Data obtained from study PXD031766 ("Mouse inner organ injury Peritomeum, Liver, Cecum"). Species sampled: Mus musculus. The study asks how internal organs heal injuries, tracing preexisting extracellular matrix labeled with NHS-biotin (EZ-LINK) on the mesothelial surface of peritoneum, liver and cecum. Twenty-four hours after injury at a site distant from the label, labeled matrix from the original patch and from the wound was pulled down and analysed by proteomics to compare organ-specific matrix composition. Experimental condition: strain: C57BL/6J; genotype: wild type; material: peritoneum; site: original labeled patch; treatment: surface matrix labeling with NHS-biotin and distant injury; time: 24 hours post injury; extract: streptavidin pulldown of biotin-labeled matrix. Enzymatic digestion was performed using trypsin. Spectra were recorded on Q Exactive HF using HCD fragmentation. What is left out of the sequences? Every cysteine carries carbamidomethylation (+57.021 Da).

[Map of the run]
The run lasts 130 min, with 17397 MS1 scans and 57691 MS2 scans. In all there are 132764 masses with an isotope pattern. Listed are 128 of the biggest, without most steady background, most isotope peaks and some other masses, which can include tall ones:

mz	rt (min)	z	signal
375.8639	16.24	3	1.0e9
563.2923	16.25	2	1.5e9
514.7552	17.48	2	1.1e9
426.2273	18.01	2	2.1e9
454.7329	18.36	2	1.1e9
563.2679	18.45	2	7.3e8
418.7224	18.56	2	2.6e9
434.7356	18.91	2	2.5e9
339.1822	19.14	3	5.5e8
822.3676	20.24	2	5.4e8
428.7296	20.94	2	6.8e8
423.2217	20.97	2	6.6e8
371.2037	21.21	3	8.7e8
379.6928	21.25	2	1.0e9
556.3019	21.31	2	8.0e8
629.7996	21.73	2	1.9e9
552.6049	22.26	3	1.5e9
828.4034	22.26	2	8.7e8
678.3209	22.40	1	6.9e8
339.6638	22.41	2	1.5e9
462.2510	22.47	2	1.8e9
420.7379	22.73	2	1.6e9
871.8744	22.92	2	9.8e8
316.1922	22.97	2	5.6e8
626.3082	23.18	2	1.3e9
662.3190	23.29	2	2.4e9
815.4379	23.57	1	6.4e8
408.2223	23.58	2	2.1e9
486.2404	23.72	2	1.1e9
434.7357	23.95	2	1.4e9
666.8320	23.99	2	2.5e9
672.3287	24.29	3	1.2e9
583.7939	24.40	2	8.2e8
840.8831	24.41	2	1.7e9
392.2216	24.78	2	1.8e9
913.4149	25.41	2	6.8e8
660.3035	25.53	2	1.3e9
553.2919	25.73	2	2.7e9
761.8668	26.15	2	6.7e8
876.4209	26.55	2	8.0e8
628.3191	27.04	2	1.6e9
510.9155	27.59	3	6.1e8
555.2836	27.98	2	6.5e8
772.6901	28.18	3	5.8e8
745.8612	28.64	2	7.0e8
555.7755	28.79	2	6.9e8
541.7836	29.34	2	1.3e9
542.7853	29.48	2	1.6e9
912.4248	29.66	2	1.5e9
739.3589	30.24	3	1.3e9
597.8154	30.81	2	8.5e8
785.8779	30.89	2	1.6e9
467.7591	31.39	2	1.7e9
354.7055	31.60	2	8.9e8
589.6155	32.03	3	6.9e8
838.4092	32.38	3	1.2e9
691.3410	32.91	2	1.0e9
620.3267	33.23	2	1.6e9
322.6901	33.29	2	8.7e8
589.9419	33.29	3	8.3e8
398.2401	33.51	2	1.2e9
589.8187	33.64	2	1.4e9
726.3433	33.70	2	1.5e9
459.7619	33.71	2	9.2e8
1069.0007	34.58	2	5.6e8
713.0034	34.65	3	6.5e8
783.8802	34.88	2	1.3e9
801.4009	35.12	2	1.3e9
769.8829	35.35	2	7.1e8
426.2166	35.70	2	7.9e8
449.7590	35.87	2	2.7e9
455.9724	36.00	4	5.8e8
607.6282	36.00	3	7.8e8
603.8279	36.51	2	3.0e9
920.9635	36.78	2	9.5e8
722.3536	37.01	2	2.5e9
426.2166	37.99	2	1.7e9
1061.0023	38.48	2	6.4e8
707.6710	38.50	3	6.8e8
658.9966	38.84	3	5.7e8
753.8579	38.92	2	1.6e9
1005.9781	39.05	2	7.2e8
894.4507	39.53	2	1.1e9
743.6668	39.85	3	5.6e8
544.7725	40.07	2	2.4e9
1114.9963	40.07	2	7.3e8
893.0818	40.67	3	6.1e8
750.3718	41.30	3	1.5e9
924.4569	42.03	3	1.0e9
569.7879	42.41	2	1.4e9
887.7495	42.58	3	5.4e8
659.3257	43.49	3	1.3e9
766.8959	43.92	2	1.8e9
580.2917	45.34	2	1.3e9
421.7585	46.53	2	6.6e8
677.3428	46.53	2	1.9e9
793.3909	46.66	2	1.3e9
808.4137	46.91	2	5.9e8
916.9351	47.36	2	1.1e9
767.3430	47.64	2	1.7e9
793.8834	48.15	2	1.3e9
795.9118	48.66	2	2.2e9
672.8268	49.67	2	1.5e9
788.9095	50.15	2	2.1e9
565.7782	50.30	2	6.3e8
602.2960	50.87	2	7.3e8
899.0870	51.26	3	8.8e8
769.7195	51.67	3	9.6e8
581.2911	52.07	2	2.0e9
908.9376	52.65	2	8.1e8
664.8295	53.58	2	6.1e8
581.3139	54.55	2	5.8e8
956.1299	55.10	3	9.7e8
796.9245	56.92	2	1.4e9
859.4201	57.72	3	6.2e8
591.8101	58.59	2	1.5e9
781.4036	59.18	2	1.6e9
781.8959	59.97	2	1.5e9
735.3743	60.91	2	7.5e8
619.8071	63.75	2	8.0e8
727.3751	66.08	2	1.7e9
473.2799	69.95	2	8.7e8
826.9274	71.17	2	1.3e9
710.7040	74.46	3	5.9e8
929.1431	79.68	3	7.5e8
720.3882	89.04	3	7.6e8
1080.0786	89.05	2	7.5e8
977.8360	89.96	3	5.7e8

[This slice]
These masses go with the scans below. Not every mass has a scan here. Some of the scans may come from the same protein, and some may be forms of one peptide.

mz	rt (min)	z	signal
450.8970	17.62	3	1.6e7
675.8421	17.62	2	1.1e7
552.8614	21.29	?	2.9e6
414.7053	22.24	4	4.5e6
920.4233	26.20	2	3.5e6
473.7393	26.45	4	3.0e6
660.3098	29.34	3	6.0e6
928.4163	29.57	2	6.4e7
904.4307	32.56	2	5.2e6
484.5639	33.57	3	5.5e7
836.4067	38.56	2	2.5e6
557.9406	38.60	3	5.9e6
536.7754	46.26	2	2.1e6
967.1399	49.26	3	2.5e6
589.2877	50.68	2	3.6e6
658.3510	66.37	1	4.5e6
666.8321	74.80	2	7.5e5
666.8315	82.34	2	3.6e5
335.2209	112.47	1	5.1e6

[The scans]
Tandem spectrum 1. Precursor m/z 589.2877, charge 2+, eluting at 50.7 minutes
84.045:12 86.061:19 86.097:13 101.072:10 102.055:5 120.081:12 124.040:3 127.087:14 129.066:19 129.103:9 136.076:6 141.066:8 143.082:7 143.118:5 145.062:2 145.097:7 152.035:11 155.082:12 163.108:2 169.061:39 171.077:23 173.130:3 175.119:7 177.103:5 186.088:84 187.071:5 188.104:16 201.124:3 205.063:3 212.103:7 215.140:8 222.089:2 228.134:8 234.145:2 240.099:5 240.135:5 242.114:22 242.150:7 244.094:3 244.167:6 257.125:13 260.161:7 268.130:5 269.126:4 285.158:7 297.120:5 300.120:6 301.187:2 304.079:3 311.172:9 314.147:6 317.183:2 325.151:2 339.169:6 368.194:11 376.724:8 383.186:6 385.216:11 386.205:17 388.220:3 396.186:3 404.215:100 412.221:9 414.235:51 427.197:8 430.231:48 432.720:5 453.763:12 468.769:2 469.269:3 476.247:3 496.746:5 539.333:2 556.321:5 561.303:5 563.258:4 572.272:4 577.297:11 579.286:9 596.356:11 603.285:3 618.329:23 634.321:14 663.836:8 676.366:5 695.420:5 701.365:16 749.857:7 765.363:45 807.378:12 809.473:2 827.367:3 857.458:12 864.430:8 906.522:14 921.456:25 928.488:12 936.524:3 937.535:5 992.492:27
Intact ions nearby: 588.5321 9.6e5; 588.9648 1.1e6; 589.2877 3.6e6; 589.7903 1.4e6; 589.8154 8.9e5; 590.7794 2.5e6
Plausible peptides:
  GQAGVMGFP[+15.9949]GP[+15.9949]K (confidence 70%)
Assigned peaks: 260.161 is y2, 317.183 is y3, 430.231 is y4, 577.297 is y5, 634.321 is y6, 765.363 is y7, 383.186 is y7²⁺, 864.430 is y8, 432.720 is y8²⁺, 921.456 is y9, 992.492 is y10, 496.746 is y10²⁺, 186.088 is b2, 257.125 is b3, 314.147 is b4, 129.103 is y1-H2O, 242.150 is y2-H2O, 412.221 is y4-H2O, 169.061 is b2-NH3, 240.099 is b3-NH3, 297.120 is b4-NH3, 396.186 is b5-NH3, 228.134 is int AGV, 84.045 is imm Q-NH3, 101.072 is imm Q, 120.081 is imm F

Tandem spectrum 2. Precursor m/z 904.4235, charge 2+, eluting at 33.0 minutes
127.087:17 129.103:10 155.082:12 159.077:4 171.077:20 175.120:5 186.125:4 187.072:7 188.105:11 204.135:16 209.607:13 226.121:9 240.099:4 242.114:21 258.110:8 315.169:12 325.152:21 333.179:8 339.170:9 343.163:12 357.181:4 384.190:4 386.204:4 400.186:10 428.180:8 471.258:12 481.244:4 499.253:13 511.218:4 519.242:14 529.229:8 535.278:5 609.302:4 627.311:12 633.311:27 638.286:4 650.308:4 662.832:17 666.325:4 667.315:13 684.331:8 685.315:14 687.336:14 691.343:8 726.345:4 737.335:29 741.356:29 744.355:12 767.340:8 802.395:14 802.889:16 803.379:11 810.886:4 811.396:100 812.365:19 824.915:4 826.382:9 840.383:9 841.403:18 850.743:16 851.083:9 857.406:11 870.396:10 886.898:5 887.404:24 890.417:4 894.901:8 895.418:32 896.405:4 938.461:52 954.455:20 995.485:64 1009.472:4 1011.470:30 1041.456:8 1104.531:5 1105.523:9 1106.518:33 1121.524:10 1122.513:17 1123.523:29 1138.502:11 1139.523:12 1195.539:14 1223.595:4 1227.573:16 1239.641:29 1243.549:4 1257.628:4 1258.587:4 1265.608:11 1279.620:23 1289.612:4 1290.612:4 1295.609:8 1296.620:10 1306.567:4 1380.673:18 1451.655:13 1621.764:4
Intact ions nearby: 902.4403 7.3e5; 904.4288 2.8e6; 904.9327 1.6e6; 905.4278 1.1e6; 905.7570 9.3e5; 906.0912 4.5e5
Plausible peptides:
  GEP[+15.9949]GATGVQGPPGPAGEEGK (confidence 70%)
Assigned peaks: 204.135 is y2, 333.179 is y3, 519.242 is y5, 687.336 is y7, 744.355 is y8, 841.403 is y9, 938.461 is y10, 995.485 is y11, 1123.523 is y12, 1279.620 is y14, 1380.673 is y15, 726.345 is y16²⁺, 1621.764 is y18, 811.396 is y18²⁺, 187.072 is b2, 428.180 is b5, 529.229 is b6, 685.315 is b8, 870.396 is b10, 1121.524 is b13, 1289.612 is b15, 129.103 is y1-H2O, 186.125 is y2-H2O, 315.169 is y3-H2O, 1105.523 is y12-H2O, 1106.518 is y12-NH3, 802.395 is y18-H2O²⁺, 802.889 is y18-NH3²⁺, 511.218 is b6-H2O, 667.315 is b8-H2O, 159.077 is a2, 400.186 is a5, 895.418 is precursor-H2O²⁺, 127.087 is int GP-CO, 155.082 is int GP, 171.077 is int P[+15.9949]G, 226.121 is int GPA, 240.099 is int AGE-H2O, 242.114 is int P[+15.9949]GA, 258.110 is int AGE, 343.163 is int P[+15.9949]GAT, 386.204 is int TGVQ, 499.253 is int P[+15.9949]GATGV, 1290.612 is b15 13C

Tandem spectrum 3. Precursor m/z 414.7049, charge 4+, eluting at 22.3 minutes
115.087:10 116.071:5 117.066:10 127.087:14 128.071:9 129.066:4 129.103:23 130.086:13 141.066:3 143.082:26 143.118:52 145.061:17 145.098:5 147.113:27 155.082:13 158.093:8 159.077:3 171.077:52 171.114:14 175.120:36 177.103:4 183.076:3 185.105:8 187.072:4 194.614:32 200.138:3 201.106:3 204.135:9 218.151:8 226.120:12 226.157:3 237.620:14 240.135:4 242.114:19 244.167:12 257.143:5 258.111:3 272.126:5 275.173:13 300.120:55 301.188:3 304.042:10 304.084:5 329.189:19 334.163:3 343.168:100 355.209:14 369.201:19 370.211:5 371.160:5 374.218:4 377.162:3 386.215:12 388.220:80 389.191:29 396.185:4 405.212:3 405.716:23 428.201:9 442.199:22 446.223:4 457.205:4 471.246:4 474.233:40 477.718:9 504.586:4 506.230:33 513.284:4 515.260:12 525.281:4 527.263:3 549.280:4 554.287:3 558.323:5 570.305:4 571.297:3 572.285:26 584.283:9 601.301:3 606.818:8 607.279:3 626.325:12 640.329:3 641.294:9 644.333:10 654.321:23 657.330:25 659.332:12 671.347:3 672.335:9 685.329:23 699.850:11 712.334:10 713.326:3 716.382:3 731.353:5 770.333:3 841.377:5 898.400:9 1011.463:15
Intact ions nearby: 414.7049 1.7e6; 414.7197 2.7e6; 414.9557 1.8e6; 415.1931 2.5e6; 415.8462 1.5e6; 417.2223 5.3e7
Plausible peptides:
  GSP[+15.9949]GEAGRP[+15.9949]GEAGLP[+15.9949]GAK (confidence 75%)
Assigned peaks: 147.113 is y1, 218.151 is y2, 275.173 is y3, 388.220 is y4, 194.614 is y4²⁺, 558.323 is y6, 571.297 is y12²⁺, 606.818 is y13²⁺, 671.347 is y14²⁺, 699.850 is y15²⁺, 504.586 is y16³⁺, 145.061 is b2, 258.111 is b3, 841.377 is b9, 898.400 is b10, 129.103 is y1-H2O, 130.086 is y1-NH3, 200.138 is y2-H2O, 370.211 is y4-H2O, 117.066 is a2

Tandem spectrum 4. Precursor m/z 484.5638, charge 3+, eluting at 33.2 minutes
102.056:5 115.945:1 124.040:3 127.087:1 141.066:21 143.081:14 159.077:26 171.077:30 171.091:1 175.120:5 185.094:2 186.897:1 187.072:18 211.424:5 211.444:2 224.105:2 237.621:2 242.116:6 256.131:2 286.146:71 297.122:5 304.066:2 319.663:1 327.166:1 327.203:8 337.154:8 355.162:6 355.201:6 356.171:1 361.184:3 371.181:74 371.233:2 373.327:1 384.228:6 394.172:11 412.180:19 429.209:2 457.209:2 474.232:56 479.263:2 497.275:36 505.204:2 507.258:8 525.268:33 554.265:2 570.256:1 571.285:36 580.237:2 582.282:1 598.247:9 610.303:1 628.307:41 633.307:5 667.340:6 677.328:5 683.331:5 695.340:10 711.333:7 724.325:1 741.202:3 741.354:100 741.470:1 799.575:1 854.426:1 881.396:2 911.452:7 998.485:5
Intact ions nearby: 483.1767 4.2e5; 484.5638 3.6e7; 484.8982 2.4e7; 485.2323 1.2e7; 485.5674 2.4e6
Plausible peptides:
  GEP[+15.9949]GPSGLP[+15.9949]GPP[+15.9949]GER (confidence 70%)
  GEPGP[+15.9949]SGLP[+15.9949]GPP[+15.9949]GER (confidence 5%)
Too few site-determining ions to place the modification firmly.
Assigned peaks for the first candidate: 175.120 is y1, 361.184 is y3, 474.232 is y4, 237.621 is y4²⁺, 571.285 is y5, 286.146 is y5²⁺, 628.307 is y6, 741.354 is y7, 371.181 is y7²⁺, 911.452 is y9, 998.485 is y10, 633.307 is y13²⁺, 187.072 is b2, 598.247 is b7, 711.333 is b8, 881.396 is b10, 457.209 is y4-NH3, 724.325 is y7-NH3, 580.237 is b7-H2O, 159.077 is a2, 570.256 is a7, 143.081 is int P[+15.9949]G-CO, 171.077 is int P[+15.9949]G, 185.094 is int PS, 224.105 is int GPS-H2O, 242.116 is int GPS, 355.162 is int P[+15.9949]GPS, 355.201 is int PSGL, 412.180 is int P[+15.9949]GPSG, 525.268 is int P[+15.9949]GPSGL, 102.056 is imm E

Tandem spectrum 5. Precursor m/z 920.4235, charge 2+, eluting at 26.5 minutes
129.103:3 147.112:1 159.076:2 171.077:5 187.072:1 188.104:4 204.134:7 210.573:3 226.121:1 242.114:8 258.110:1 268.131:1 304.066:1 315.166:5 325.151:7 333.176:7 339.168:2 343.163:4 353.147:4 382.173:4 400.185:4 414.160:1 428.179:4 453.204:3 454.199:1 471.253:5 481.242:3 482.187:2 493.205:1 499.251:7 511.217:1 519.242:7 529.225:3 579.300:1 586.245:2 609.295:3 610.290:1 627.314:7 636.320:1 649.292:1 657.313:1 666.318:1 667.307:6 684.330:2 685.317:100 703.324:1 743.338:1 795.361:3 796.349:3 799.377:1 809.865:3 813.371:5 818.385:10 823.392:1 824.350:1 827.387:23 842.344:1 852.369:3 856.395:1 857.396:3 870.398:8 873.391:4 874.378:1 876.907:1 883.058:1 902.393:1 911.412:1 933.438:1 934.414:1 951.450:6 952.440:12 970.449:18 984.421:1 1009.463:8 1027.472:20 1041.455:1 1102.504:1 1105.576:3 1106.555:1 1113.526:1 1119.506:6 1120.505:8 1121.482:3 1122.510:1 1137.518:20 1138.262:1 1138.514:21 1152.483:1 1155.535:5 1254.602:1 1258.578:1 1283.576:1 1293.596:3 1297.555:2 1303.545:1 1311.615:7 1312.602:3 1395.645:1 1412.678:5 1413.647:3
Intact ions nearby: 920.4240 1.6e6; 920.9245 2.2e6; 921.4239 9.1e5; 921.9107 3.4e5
Plausible peptides:
  GEP[+15.9949]GATGVQGPP[+15.9949]GP[+15.9949]AGEEGK (confidence 60%)
  GEP[+15.9949]GATGVQGP[+15.9949]P[+15.9949]GPAGEEGK (confidence 5%)
Too few site-determining ions to place the modification firmly.
Assigned peaks for the first candidate: 147.112 is y1, 204.134 is y2, 333.176 is y3, 519.242 is y5, 703.324 is y7, 873.391 is y9, 970.449 is y10, 1027.472 is y11, 1155.535 is y12, 1254.602 is y13, 1311.615 is y14, 1412.678 is y15, 827.387 is y18²⁺, 187.072 is b2, 428.179 is b5, 529.225 is b6, 586.245 is b7, 685.317 is b8, 813.371 is b9, 870.398 is b10, 1137.518 is b13, 129.103 is y1-H2O, 315.166 is y3-H2O, 952.440 is y10-H2O, 1009.463 is y11-H2O, 1138.514 is y12-NH3, 1293.596 is y14-H2O, 1395.645 is y15-NH3, 818.385 is y18-H2O²⁺, 511.217 is b6-H2O, 667.307 is b8-H2O, 795.361 is b9-H2O, 796.349 is b9-NH3, 1119.506 is b13-H2O, 1120.505 is b13-NH3, 159.076 is a2, 400.185 is a5, 911.412 is precursor-H2O²⁺, 171.077 is int P[+15.9949]G, 242.114 is int P[+15.9949]GA, 258.110 is int AGE, 268.131 is int GPP[+15.9949], 325.151 is int GPP[+15.9949]G, 343.163 is int P[+15.9949]GAT, 499.251 is int P[+15.9949]GATGV

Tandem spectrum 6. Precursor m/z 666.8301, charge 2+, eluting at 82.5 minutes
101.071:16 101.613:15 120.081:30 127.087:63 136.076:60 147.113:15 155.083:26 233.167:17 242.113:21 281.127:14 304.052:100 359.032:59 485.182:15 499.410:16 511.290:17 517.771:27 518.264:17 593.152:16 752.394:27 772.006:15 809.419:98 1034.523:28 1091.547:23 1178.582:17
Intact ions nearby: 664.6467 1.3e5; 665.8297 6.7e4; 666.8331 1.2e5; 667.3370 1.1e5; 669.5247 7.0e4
Plausible peptides:
  GPSGPQGPSGPP[+15.9949]GPK (confidence 65%)
Assigned peaks: 147.113 is y1, 511.290 is y5, 752.394 is y8, 809.419 is y9, 1034.523 is y11, 517.771 is y11²⁺, 1091.547 is y12, 1178.582 is y13, 155.083 is b2, 242.113 is b3, 281.127 is b4-H2O, 127.087 is a2, 101.071 is imm Q

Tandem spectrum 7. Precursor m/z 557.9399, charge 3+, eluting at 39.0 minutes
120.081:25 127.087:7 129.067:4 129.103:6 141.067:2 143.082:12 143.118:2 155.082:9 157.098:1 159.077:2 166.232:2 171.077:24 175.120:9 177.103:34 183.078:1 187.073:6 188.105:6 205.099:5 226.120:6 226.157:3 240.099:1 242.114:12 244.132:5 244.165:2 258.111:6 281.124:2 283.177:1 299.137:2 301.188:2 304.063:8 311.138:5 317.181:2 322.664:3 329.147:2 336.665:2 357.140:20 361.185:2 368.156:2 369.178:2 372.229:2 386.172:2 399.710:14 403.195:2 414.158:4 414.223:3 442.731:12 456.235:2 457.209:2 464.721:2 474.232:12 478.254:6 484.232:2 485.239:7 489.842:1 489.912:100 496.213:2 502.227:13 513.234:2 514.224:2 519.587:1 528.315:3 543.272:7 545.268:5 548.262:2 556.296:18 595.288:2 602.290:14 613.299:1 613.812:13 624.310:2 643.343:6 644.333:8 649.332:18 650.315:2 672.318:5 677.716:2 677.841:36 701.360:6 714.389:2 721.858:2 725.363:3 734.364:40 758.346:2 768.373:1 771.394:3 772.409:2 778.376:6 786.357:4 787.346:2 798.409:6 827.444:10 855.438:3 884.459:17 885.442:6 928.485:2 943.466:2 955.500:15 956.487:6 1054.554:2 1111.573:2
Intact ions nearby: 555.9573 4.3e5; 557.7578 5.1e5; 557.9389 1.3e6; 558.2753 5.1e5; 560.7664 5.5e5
Plausible peptides:
  GFP[+15.9949]GADGVAGPKGPSGER (confidence 90%)
Assigned peaks: 175.120 is y1, 361.185 is y3, 545.268 is y5, 602.290 is y6, 827.444 is y8, 414.223 is y8²⁺, 884.459 is y9, 442.731 is y9²⁺, 955.500 is y10, 478.254 is y10²⁺, 1054.554 is y11, 1111.573 is y12, 556.296 is y12²⁺, 613.812 is y13²⁺, 649.332 is y14²⁺, 677.841 is y15²⁺, 734.364 is y16²⁺, 489.912 is y16³⁺, 205.099 is b2, 725.363 is y16-H2O²⁺, 177.103 is a2, 226.120 is int AGP, 242.114 is int P[+15.9949]GA, 283.177 is int GPK, 299.137 is int GPSG, 357.140 is int P[+15.9949]GAD, 513.234 is int P[+15.9949]GADGV, 120.081 is imm F

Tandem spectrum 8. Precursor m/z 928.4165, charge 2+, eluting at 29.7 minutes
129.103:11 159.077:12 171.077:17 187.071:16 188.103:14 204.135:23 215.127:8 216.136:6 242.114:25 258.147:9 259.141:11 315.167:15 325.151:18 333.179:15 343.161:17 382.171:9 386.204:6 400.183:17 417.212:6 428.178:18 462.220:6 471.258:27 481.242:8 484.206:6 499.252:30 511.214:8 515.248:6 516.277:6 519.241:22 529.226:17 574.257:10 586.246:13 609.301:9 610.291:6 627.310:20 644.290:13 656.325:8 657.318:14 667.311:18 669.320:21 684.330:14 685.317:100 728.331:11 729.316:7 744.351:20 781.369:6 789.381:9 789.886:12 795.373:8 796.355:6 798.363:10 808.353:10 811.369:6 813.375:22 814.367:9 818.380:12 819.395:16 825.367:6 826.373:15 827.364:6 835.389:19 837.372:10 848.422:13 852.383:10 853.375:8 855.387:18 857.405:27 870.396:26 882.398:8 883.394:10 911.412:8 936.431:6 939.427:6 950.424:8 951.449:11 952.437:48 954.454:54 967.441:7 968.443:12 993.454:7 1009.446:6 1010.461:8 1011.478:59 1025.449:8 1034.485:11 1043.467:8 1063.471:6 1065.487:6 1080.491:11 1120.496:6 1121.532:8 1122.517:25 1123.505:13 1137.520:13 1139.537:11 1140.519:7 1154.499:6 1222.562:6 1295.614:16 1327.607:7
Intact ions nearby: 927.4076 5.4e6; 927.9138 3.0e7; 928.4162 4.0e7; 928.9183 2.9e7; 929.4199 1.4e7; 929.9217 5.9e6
Plausible peptides:
  GEP[+15.9949]GATGVQGP[+15.9949]P[+15.9949]GP[+15.9949]AGEEGK (confidence 70%)
Assigned peaks: 204.135 is y2, 333.179 is y3, 462.220 is y4, 519.241 is y5, 1043.467 is y11, 1327.607 is y14, 835.389 is y18²⁺, 187.071 is b2, 428.178 is b5, 529.226 is b6, 586.246 is b7, 685.317 is b8, 813.375 is b9, 870.396 is b10, 129.103 is y1-H2O, 315.167 is y3-H2O, 855.387 is y9-H2O, 1025.449 is y11-H2O, 1154.499 is y12-NH3, 511.214 is b6-H2O, 667.311 is b8-H2O, 796.355 is b9-NH3, 852.383 is b10-H2O, 853.375 is b10-NH3, 159.077 is a2, 400.183 is a5, 657.318 is a8, 242.114 is int P[+15.9949]GA, 258.147 is int TGV, 343.161 is int P[+15.9949]GAT, 386.204 is int TGVQ, 499.252 is int P[+15.9949]GATGV

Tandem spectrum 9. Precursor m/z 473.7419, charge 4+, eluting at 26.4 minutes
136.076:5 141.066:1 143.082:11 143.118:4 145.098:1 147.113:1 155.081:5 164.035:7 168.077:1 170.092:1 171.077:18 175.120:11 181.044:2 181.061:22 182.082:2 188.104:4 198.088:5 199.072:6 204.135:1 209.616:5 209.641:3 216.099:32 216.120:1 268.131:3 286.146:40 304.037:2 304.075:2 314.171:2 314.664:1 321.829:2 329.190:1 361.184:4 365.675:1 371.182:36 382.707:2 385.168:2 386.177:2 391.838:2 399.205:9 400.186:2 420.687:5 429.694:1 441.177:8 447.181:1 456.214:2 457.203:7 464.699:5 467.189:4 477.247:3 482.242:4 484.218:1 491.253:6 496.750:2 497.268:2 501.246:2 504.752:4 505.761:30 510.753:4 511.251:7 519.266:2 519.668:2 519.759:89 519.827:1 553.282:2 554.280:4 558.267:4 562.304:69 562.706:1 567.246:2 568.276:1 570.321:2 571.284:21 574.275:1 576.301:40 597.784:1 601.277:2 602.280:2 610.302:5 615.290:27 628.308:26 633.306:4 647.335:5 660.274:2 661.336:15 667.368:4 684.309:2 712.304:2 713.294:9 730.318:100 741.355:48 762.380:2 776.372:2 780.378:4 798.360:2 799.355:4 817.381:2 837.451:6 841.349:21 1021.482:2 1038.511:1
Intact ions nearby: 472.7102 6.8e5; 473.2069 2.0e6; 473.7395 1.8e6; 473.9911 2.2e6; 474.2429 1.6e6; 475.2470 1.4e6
Plausible peptides:
  RGARGEP[+15.9949]GPSGLP[+15.9949]GPP[+15.9949]GER (confidence 75%)
Assigned peaks: 175.120 is y1, 361.184 is y3, 571.284 is y5, 286.146 is y5²⁺, 628.308 is y6, 741.355 is y7, 371.182 is y7²⁺, 633.306 is y13²⁺, 314.171 is b6²⁺, 399.205 is b8²⁺, 491.253 is b10²⁺, 1038.511 is b11, 519.759 is b11²⁺, 576.301 is b12²⁺, 661.336 is b14²⁺, 457.203 is y4-NH3, 568.276 is y12-NH3²⁺, 610.302 is b6-NH3, 780.378 is b8-NH3, 482.242 is b10-H2O²⁺, 1021.482 is b11-NH3, 510.753 is b11-H2O²⁺, 143.082 is int P[+15.9949]G-CO, 155.081 is int GP, 171.077 is int P[+15.9949]G, 268.131 is int P[+15.9949]GP, 567.246 is int P[+15.9949]GPP[+15.9949]GE

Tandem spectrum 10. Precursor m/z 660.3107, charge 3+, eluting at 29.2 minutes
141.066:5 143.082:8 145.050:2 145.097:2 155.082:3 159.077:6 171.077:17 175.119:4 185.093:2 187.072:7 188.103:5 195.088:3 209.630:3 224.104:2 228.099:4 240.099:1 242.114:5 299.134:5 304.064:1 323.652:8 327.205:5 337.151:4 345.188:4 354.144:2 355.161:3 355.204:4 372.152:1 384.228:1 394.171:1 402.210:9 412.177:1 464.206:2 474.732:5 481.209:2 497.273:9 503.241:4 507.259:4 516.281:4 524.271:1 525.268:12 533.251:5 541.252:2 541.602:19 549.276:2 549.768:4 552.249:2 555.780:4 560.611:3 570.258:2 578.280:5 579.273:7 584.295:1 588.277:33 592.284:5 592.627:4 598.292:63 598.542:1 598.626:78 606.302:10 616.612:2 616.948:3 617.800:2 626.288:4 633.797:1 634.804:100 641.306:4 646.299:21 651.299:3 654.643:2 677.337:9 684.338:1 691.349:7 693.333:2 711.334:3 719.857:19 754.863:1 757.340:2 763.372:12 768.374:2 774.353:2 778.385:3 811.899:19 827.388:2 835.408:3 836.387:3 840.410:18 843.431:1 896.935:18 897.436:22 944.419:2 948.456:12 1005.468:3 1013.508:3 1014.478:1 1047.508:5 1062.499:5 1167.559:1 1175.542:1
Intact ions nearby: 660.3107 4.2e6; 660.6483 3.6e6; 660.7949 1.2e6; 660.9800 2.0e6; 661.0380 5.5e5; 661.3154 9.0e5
Plausible peptides:
  GEP[+15.9949]GPSGLP[+15.9949]GPP[+15.9949]GERGGP[+15.9949]GSR (confidence 65%)
Assigned peaks: 175.119 is y1, 549.768 is y11²⁺, 578.280 is y12²⁺, 634.804 is y13²⁺, 691.349 is y14²⁺, 719.857 is y15²⁺, 763.372 is y16²⁺, 811.899 is y17²⁺, 840.410 is y18²⁺, 560.611 is y18³⁺, 896.935 is y19²⁺, 598.292 is y19³⁺, 641.306 is y20³⁺, 187.072 is b2, 711.334 is b8, 774.353 is b17²⁺, 541.252 is y11-NH3²⁺, 626.288 is y13-NH3²⁺, 754.863 is y16-NH3²⁺, 159.077 is a2, 654.643 is precursor-NH3³⁺, 224.104 is int GPS-H2O, 228.099 is int GGP[+15.9949], 242.114 is int GPS, 299.134 is int GPSG, 355.161 is int P[+15.9949]GPS, 525.268 is int P[+15.9949]GPSGL, 598.626 is y19³⁺ 13C, 897.436 is y19²⁺ 13C

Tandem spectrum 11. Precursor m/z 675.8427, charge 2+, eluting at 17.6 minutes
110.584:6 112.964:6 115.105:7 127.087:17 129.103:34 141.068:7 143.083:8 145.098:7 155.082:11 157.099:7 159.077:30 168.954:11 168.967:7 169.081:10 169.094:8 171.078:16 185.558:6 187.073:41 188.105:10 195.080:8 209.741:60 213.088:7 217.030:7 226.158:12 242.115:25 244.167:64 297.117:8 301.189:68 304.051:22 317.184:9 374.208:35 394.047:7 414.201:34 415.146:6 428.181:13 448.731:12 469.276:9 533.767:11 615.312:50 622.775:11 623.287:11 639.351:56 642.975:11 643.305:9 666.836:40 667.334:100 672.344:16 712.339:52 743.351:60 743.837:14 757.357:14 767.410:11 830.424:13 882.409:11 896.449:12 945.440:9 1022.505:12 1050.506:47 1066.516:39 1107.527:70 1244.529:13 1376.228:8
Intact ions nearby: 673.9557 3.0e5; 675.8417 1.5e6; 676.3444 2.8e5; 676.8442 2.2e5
Plausible peptides:
  GPSGERGAP[+15.9949]GPAGPK (confidence 75%)
Assigned peaks: 244.167 is y2, 301.189 is y3, 469.276 is y5, 639.351 is y7, 767.410 is y9, 155.082 is b2, 242.115 is b3, 428.181 is b5, 712.339 is b8, 882.409 is b10, 1050.506 is b12, 1107.527 is b13, 129.103 is y1-H2O, 226.158 is y2-H2O, 623.287 is b7-H2O, 127.087 is a2, 1022.505 is a12, 666.836 is precursor-H2O²⁺, 667.334 is precursor-NH3²⁺, 143.083 is int P[+15.9949]G-CO, 159.077 is int GE-CO, 171.078 is int P[+15.9949]G, 187.073 is int GE

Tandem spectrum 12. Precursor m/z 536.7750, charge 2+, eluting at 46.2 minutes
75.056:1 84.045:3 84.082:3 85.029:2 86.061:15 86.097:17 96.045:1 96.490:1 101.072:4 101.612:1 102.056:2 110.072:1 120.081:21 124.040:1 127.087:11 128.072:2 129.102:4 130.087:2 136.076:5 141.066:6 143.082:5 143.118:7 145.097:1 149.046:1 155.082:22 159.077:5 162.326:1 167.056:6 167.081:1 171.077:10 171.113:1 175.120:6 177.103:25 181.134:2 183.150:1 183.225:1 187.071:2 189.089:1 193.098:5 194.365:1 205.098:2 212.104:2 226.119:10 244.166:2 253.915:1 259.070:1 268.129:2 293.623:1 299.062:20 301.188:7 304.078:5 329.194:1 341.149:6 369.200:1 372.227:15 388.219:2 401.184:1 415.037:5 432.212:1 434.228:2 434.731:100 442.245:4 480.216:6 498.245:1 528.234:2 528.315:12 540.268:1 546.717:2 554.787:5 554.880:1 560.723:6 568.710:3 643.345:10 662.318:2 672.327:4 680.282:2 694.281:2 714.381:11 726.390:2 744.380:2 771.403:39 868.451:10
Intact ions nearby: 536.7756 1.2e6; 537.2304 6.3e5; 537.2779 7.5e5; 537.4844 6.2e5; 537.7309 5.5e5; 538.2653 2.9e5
Plausible peptides:
  GFPGADGVAGPK (confidence 99%)
Assigned peaks: 244.166 is y2, 301.188 is y3, 372.227 is y4, 528.315 is y6, 643.345 is y7, 714.381 is y8, 771.403 is y9, 868.451 is y10, 434.731 is y10²⁺, 205.098 is b2, 129.102 is y1-H2O, 130.087 is y1-NH3, 177.103 is a2, 127.087 is int PG-CO, 143.118 is int VA-CO, 155.082 is int PG, 159.077 is int AD-CO, 171.113 is int VA, 187.071 is int AD, 226.119 is int PGA, 341.149 is int PGAD, 84.082 is imm K-NH3, 120.081 is imm F

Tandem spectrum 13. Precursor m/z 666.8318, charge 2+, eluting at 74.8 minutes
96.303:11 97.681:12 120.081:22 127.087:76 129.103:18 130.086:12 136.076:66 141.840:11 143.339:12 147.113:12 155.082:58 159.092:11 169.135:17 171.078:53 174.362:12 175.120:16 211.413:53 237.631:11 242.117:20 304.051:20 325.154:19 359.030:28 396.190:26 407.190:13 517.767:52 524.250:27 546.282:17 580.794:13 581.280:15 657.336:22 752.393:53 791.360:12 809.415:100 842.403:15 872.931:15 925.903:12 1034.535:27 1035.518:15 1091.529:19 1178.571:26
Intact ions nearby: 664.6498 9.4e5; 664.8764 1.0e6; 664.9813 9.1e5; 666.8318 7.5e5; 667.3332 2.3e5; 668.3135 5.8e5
Plausible peptides:
  GPSGPQGPSGPP[+15.9949]GPK (confidence 60%)
Assigned peaks: 147.113 is y1, 752.393 is y8, 809.415 is y9, 1034.535 is y11, 517.767 is y11²⁺, 1091.529 is y12, 546.282 is y12²⁺, 1178.571 is y13, 155.082 is b2, 242.117 is b3, 396.190 is b5, 524.250 is b6, 129.103 is y1-H2O, 130.086 is y1-NH3, 580.794 is y13-H2O²⁺, 581.280 is y13-NH3²⁺, 127.087 is a2, 171.078 is int P[+15.9949]G, 325.154 is int GPP[+15.9949]G

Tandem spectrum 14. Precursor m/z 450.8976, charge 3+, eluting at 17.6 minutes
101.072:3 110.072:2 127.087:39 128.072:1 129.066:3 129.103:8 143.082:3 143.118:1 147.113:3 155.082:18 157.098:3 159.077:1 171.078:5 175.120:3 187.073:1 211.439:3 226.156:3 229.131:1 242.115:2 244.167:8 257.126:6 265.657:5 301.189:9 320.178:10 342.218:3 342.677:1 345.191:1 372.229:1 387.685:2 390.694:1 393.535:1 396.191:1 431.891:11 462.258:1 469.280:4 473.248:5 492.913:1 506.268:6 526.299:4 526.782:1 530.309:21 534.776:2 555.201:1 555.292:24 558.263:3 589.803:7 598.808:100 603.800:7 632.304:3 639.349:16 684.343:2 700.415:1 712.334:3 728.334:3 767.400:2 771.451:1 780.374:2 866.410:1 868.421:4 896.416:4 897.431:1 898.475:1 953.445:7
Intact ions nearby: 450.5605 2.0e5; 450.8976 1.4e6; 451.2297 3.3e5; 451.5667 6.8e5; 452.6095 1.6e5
Plausible peptides:
  GPSGERGAP[+15.9949]GPAGPK (confidence 90%)
Assigned peaks: 147.113 is y1, 244.167 is y2, 301.189 is y3, 372.229 is y4, 469.280 is y5, 526.299 is y6, 639.349 is y7, 320.178 is y7²⁺, 767.400 is y9, 462.258 is y10²⁺, 526.782 is y11²⁺, 555.292 is y12²⁺, 598.808 is y13²⁺, 431.891 is y14³⁺, 155.082 is b2, 242.115 is b3, 712.334 is b8, 129.103 is y1-H2O, 226.156 is y2-H2O, 589.803 is y13-H2O²⁺, 127.087 is a2, 684.343 is a8, 101.072 is int GA-CO, 129.066 is int GA, 143.082 is int P[+15.9949]G-CO, 159.077 is int GE-CO, 171.078 is int P[+15.9949]G, 187.073 is int GE, 396.191 is int P[+15.9949]GPAG

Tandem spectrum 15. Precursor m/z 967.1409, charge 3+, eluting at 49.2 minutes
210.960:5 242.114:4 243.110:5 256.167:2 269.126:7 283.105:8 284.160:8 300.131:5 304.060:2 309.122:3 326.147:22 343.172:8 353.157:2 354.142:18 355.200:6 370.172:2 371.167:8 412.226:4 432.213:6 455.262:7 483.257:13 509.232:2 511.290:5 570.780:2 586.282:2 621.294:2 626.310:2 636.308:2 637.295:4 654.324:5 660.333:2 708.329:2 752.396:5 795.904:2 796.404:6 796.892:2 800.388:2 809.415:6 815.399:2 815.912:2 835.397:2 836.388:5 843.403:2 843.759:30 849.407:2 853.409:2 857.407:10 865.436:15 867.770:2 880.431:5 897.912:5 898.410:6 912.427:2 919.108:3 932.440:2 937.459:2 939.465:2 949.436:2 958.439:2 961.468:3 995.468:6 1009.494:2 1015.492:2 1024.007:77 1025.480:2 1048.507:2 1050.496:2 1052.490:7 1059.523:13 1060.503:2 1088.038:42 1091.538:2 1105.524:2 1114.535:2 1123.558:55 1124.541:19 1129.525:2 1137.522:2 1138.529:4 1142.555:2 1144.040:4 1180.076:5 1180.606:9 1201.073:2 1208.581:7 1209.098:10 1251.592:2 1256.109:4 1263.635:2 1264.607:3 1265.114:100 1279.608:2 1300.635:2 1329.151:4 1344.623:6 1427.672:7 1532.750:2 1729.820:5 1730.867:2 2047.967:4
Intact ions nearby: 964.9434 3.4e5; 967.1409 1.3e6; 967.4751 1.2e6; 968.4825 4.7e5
Plausible peptides:
  GANGAP[+15.9949]GIAGAP[+15.9949]GFP[+15.9949]GARGPSGPQGPSGPP[+15.9949]GPK (confidence 60%)
  GANGAP[+15.9949]GIAGAP[+15.9949]GFP[+15.9949]GARGPSGPQGPSGP[+15.9949]PGPK (confidence 5%)
Too few site-determining ions to place the modification firmly.
Assigned peaks for the first candidate: 511.290 is y5, 752.396 is y8, 809.415 is y9, 937.459 is y10, 1091.538 is y12, 865.436 is y19²⁺, 1024.007 is y22²⁺, 1059.523 is y23²⁺, 1088.038 is y24²⁺, 1123.558 is y25²⁺, 1180.076 is y26²⁺, 1208.581 is y27²⁺, 1265.114 is y28²⁺, 1300.635 is y29²⁺, 1329.151 is y30²⁺, 243.110 is b3, 300.131 is b4, 371.167 is b5, 654.324 is b8, 853.409 is b11, 284.160 is y3-NH3, 800.388 is y18-NH3²⁺, 1015.492 is y22-NH3²⁺, 1050.496 is y23-H2O²⁺, 1256.109 is y28-H2O²⁺, 283.105 is b4-NH3, 353.157 is b5-H2O, 354.142 is b5-NH3, 636.308 is b8-H2O, 637.295 is b8-NH3, 708.329 is b9-NH3, 835.397 is b11-H2O, 836.388 is b11-NH3, 949.436 is b12-NH3, 1114.535 is b26-NH3²⁺, 343.172 is a5, 961.468 is precursor-NH3³⁺, 242.114 is int GAP[+15.9949], 355.200 is int AP[+15.9949]GI, 370.172 is int SGPQ, 483.257 is int P[+15.9949]GIAGA, 509.232 is int PSGPP[+15.9949]G

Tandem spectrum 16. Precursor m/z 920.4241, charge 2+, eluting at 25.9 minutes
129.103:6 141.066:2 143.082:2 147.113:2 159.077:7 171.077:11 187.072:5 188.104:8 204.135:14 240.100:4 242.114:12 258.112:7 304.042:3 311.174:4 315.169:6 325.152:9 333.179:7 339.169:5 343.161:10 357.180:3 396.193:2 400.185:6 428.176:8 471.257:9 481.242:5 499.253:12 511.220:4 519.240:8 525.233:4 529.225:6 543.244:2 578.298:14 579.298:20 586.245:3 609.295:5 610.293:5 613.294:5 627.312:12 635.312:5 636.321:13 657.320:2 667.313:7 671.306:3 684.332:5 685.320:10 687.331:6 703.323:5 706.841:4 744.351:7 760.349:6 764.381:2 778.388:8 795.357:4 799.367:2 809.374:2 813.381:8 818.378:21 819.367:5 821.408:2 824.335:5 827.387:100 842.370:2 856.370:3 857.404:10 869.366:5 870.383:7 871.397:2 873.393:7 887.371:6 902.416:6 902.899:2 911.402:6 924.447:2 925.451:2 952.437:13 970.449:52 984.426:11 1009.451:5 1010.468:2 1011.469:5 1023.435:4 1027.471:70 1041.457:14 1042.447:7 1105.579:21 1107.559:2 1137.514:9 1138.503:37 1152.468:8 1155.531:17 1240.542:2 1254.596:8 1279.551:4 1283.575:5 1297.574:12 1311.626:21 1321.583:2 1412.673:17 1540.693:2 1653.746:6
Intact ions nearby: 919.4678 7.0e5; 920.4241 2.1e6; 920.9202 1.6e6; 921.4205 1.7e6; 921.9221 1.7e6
Plausible peptides:
  GEP[+15.9949]GATGVQGP[+15.9949]P[+15.9949]GPAGEEGK (confidence 55%)
  GEP[+15.9949]GATGVQGPP[+15.9949]GP[+15.9949]AGEEGK (confidence 20%)
Too few site-determining ions to place the modification firmly.
Assigned peaks for the first candidate: 147.113 is y1, 204.135 is y2, 333.179 is y3, 519.240 is y5, 687.331 is y7, 744.351 is y8, 857.404 is y9, 970.449 is y10, 1027.471 is y11, 1155.531 is y12, 1254.596 is y13, 1311.626 is y14, 1412.673 is y15, 706.841 is y15²⁺, 1540.693 is y17, 1653.746 is y18, 827.387 is y18²⁺, 187.072 is b2, 428.176 is b5, 529.225 is b6, 586.245 is b7, 685.320 is b8, 813.381 is b9, 870.383 is b10, 1321.583 is b15, 129.103 is y1-H2O, 315.169 is y3-H2O, 952.437 is y10-H2O, 1009.451 is y11-H2O, 1137.514 is y12-H2O, 1138.503 is y12-NH3, 818.378 is y18-H2O²⁺, 511.220 is b6-H2O, 667.313 is b8-H2O, 795.357 is b9-H2O, 159.077 is a2, 400.185 is a5, 657.320 is a8, 911.402 is precursor-H2O²⁺, 143.082 is int P[+15.9949]G-CO, 171.077 is int P[+15.9949]G, 242.114 is int P[+15.9949]GA, 339.169 is int P[+15.9949]GPA, 343.161 is int P[+15.9949]GAT, 499.253 is int P[+15.9949]GATGV, 525.233 is int P[+15.9949]GPAGE

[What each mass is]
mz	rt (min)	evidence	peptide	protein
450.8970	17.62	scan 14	GPSGERGAP[+15.9949]GPAGPK	Col1a1
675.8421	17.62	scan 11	GPSGERGAP[+15.9949]GPAGPK (uncertain)	Col1a1, if the peptide is right
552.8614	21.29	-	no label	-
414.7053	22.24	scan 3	GSP[+15.9949]GEAGRP[+15.9949]GEAGLP[+15.9949]GAK (uncertain)	Col1a1, if the peptide is right
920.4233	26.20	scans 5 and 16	GEP[+15.9949]GATGVQGPP[+15.9949]GP[+15.9949]AGEEGK (uncertain)	Col1a1, if the peptide is right
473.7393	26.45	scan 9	RGARGEP[+15.9949]GPSGLP[+15.9949]GPP[+15.9949]GER (uncertain)	Col1a1, if the peptide is right
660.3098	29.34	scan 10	GEP[+15.9949]GPSGLP[+15.9949]GPP[+15.9949]GERGGP[+15.9949]GSR (uncertain)	Col1a1, if the peptide is right
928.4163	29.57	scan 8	GEP[+15.9949]GATGVQGP[+15.9949]P[+15.9949]GP[+15.9949]AGEEGK (uncertain)	Col1a1, if the peptide is right
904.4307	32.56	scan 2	GEP[+15.9949]GATGVQGPPGPAGEEGK (uncertain)	Col1a1, if the peptide is right
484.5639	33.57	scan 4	GEP[+15.9949]GPSGLP[+15.9949]GPP[+15.9949]GER (uncertain)	Col1a1, if the peptide is right
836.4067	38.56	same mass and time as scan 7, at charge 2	GFP[+15.9949]GADGVAGPKGPSGER	Col1a1
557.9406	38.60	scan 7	GFP[+15.9949]GADGVAGPKGPSGER	Col1a1
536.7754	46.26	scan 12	GFPGADGVAGPK	Col1a1
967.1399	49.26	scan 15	GANGAP[+15.9949]GIAGAP[+15.9949]GFP[+15.9949]GARGPSGPQGPSGPP[+15.9949]GPK (uncertain)	Col1a1, if the peptide is right
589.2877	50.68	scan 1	GQAGVMGFP[+15.9949]GP[+15.9949]K (uncertain)	Col1a1, if the peptide is right
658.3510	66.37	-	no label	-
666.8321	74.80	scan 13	GPSGPQGPSGPP[+15.9949]GPK (uncertain)	Col1a1, if the peptide is right
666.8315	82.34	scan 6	GPSGPQGPSGPP[+15.9949]GPK (uncertain)	Col1a1, if the peptide is right
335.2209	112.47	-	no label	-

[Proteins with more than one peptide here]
- Scans 7, 12 and 14: 3 peptides of Collagen alpha-1(I) chain (Col1a1, P11087). These scans cover residues 483-509 of its 1453 residues. Scans 1, 2, 3, 4, 5, 6, 8, 9, 10, 11, 13, 15 and 16 may belong here too.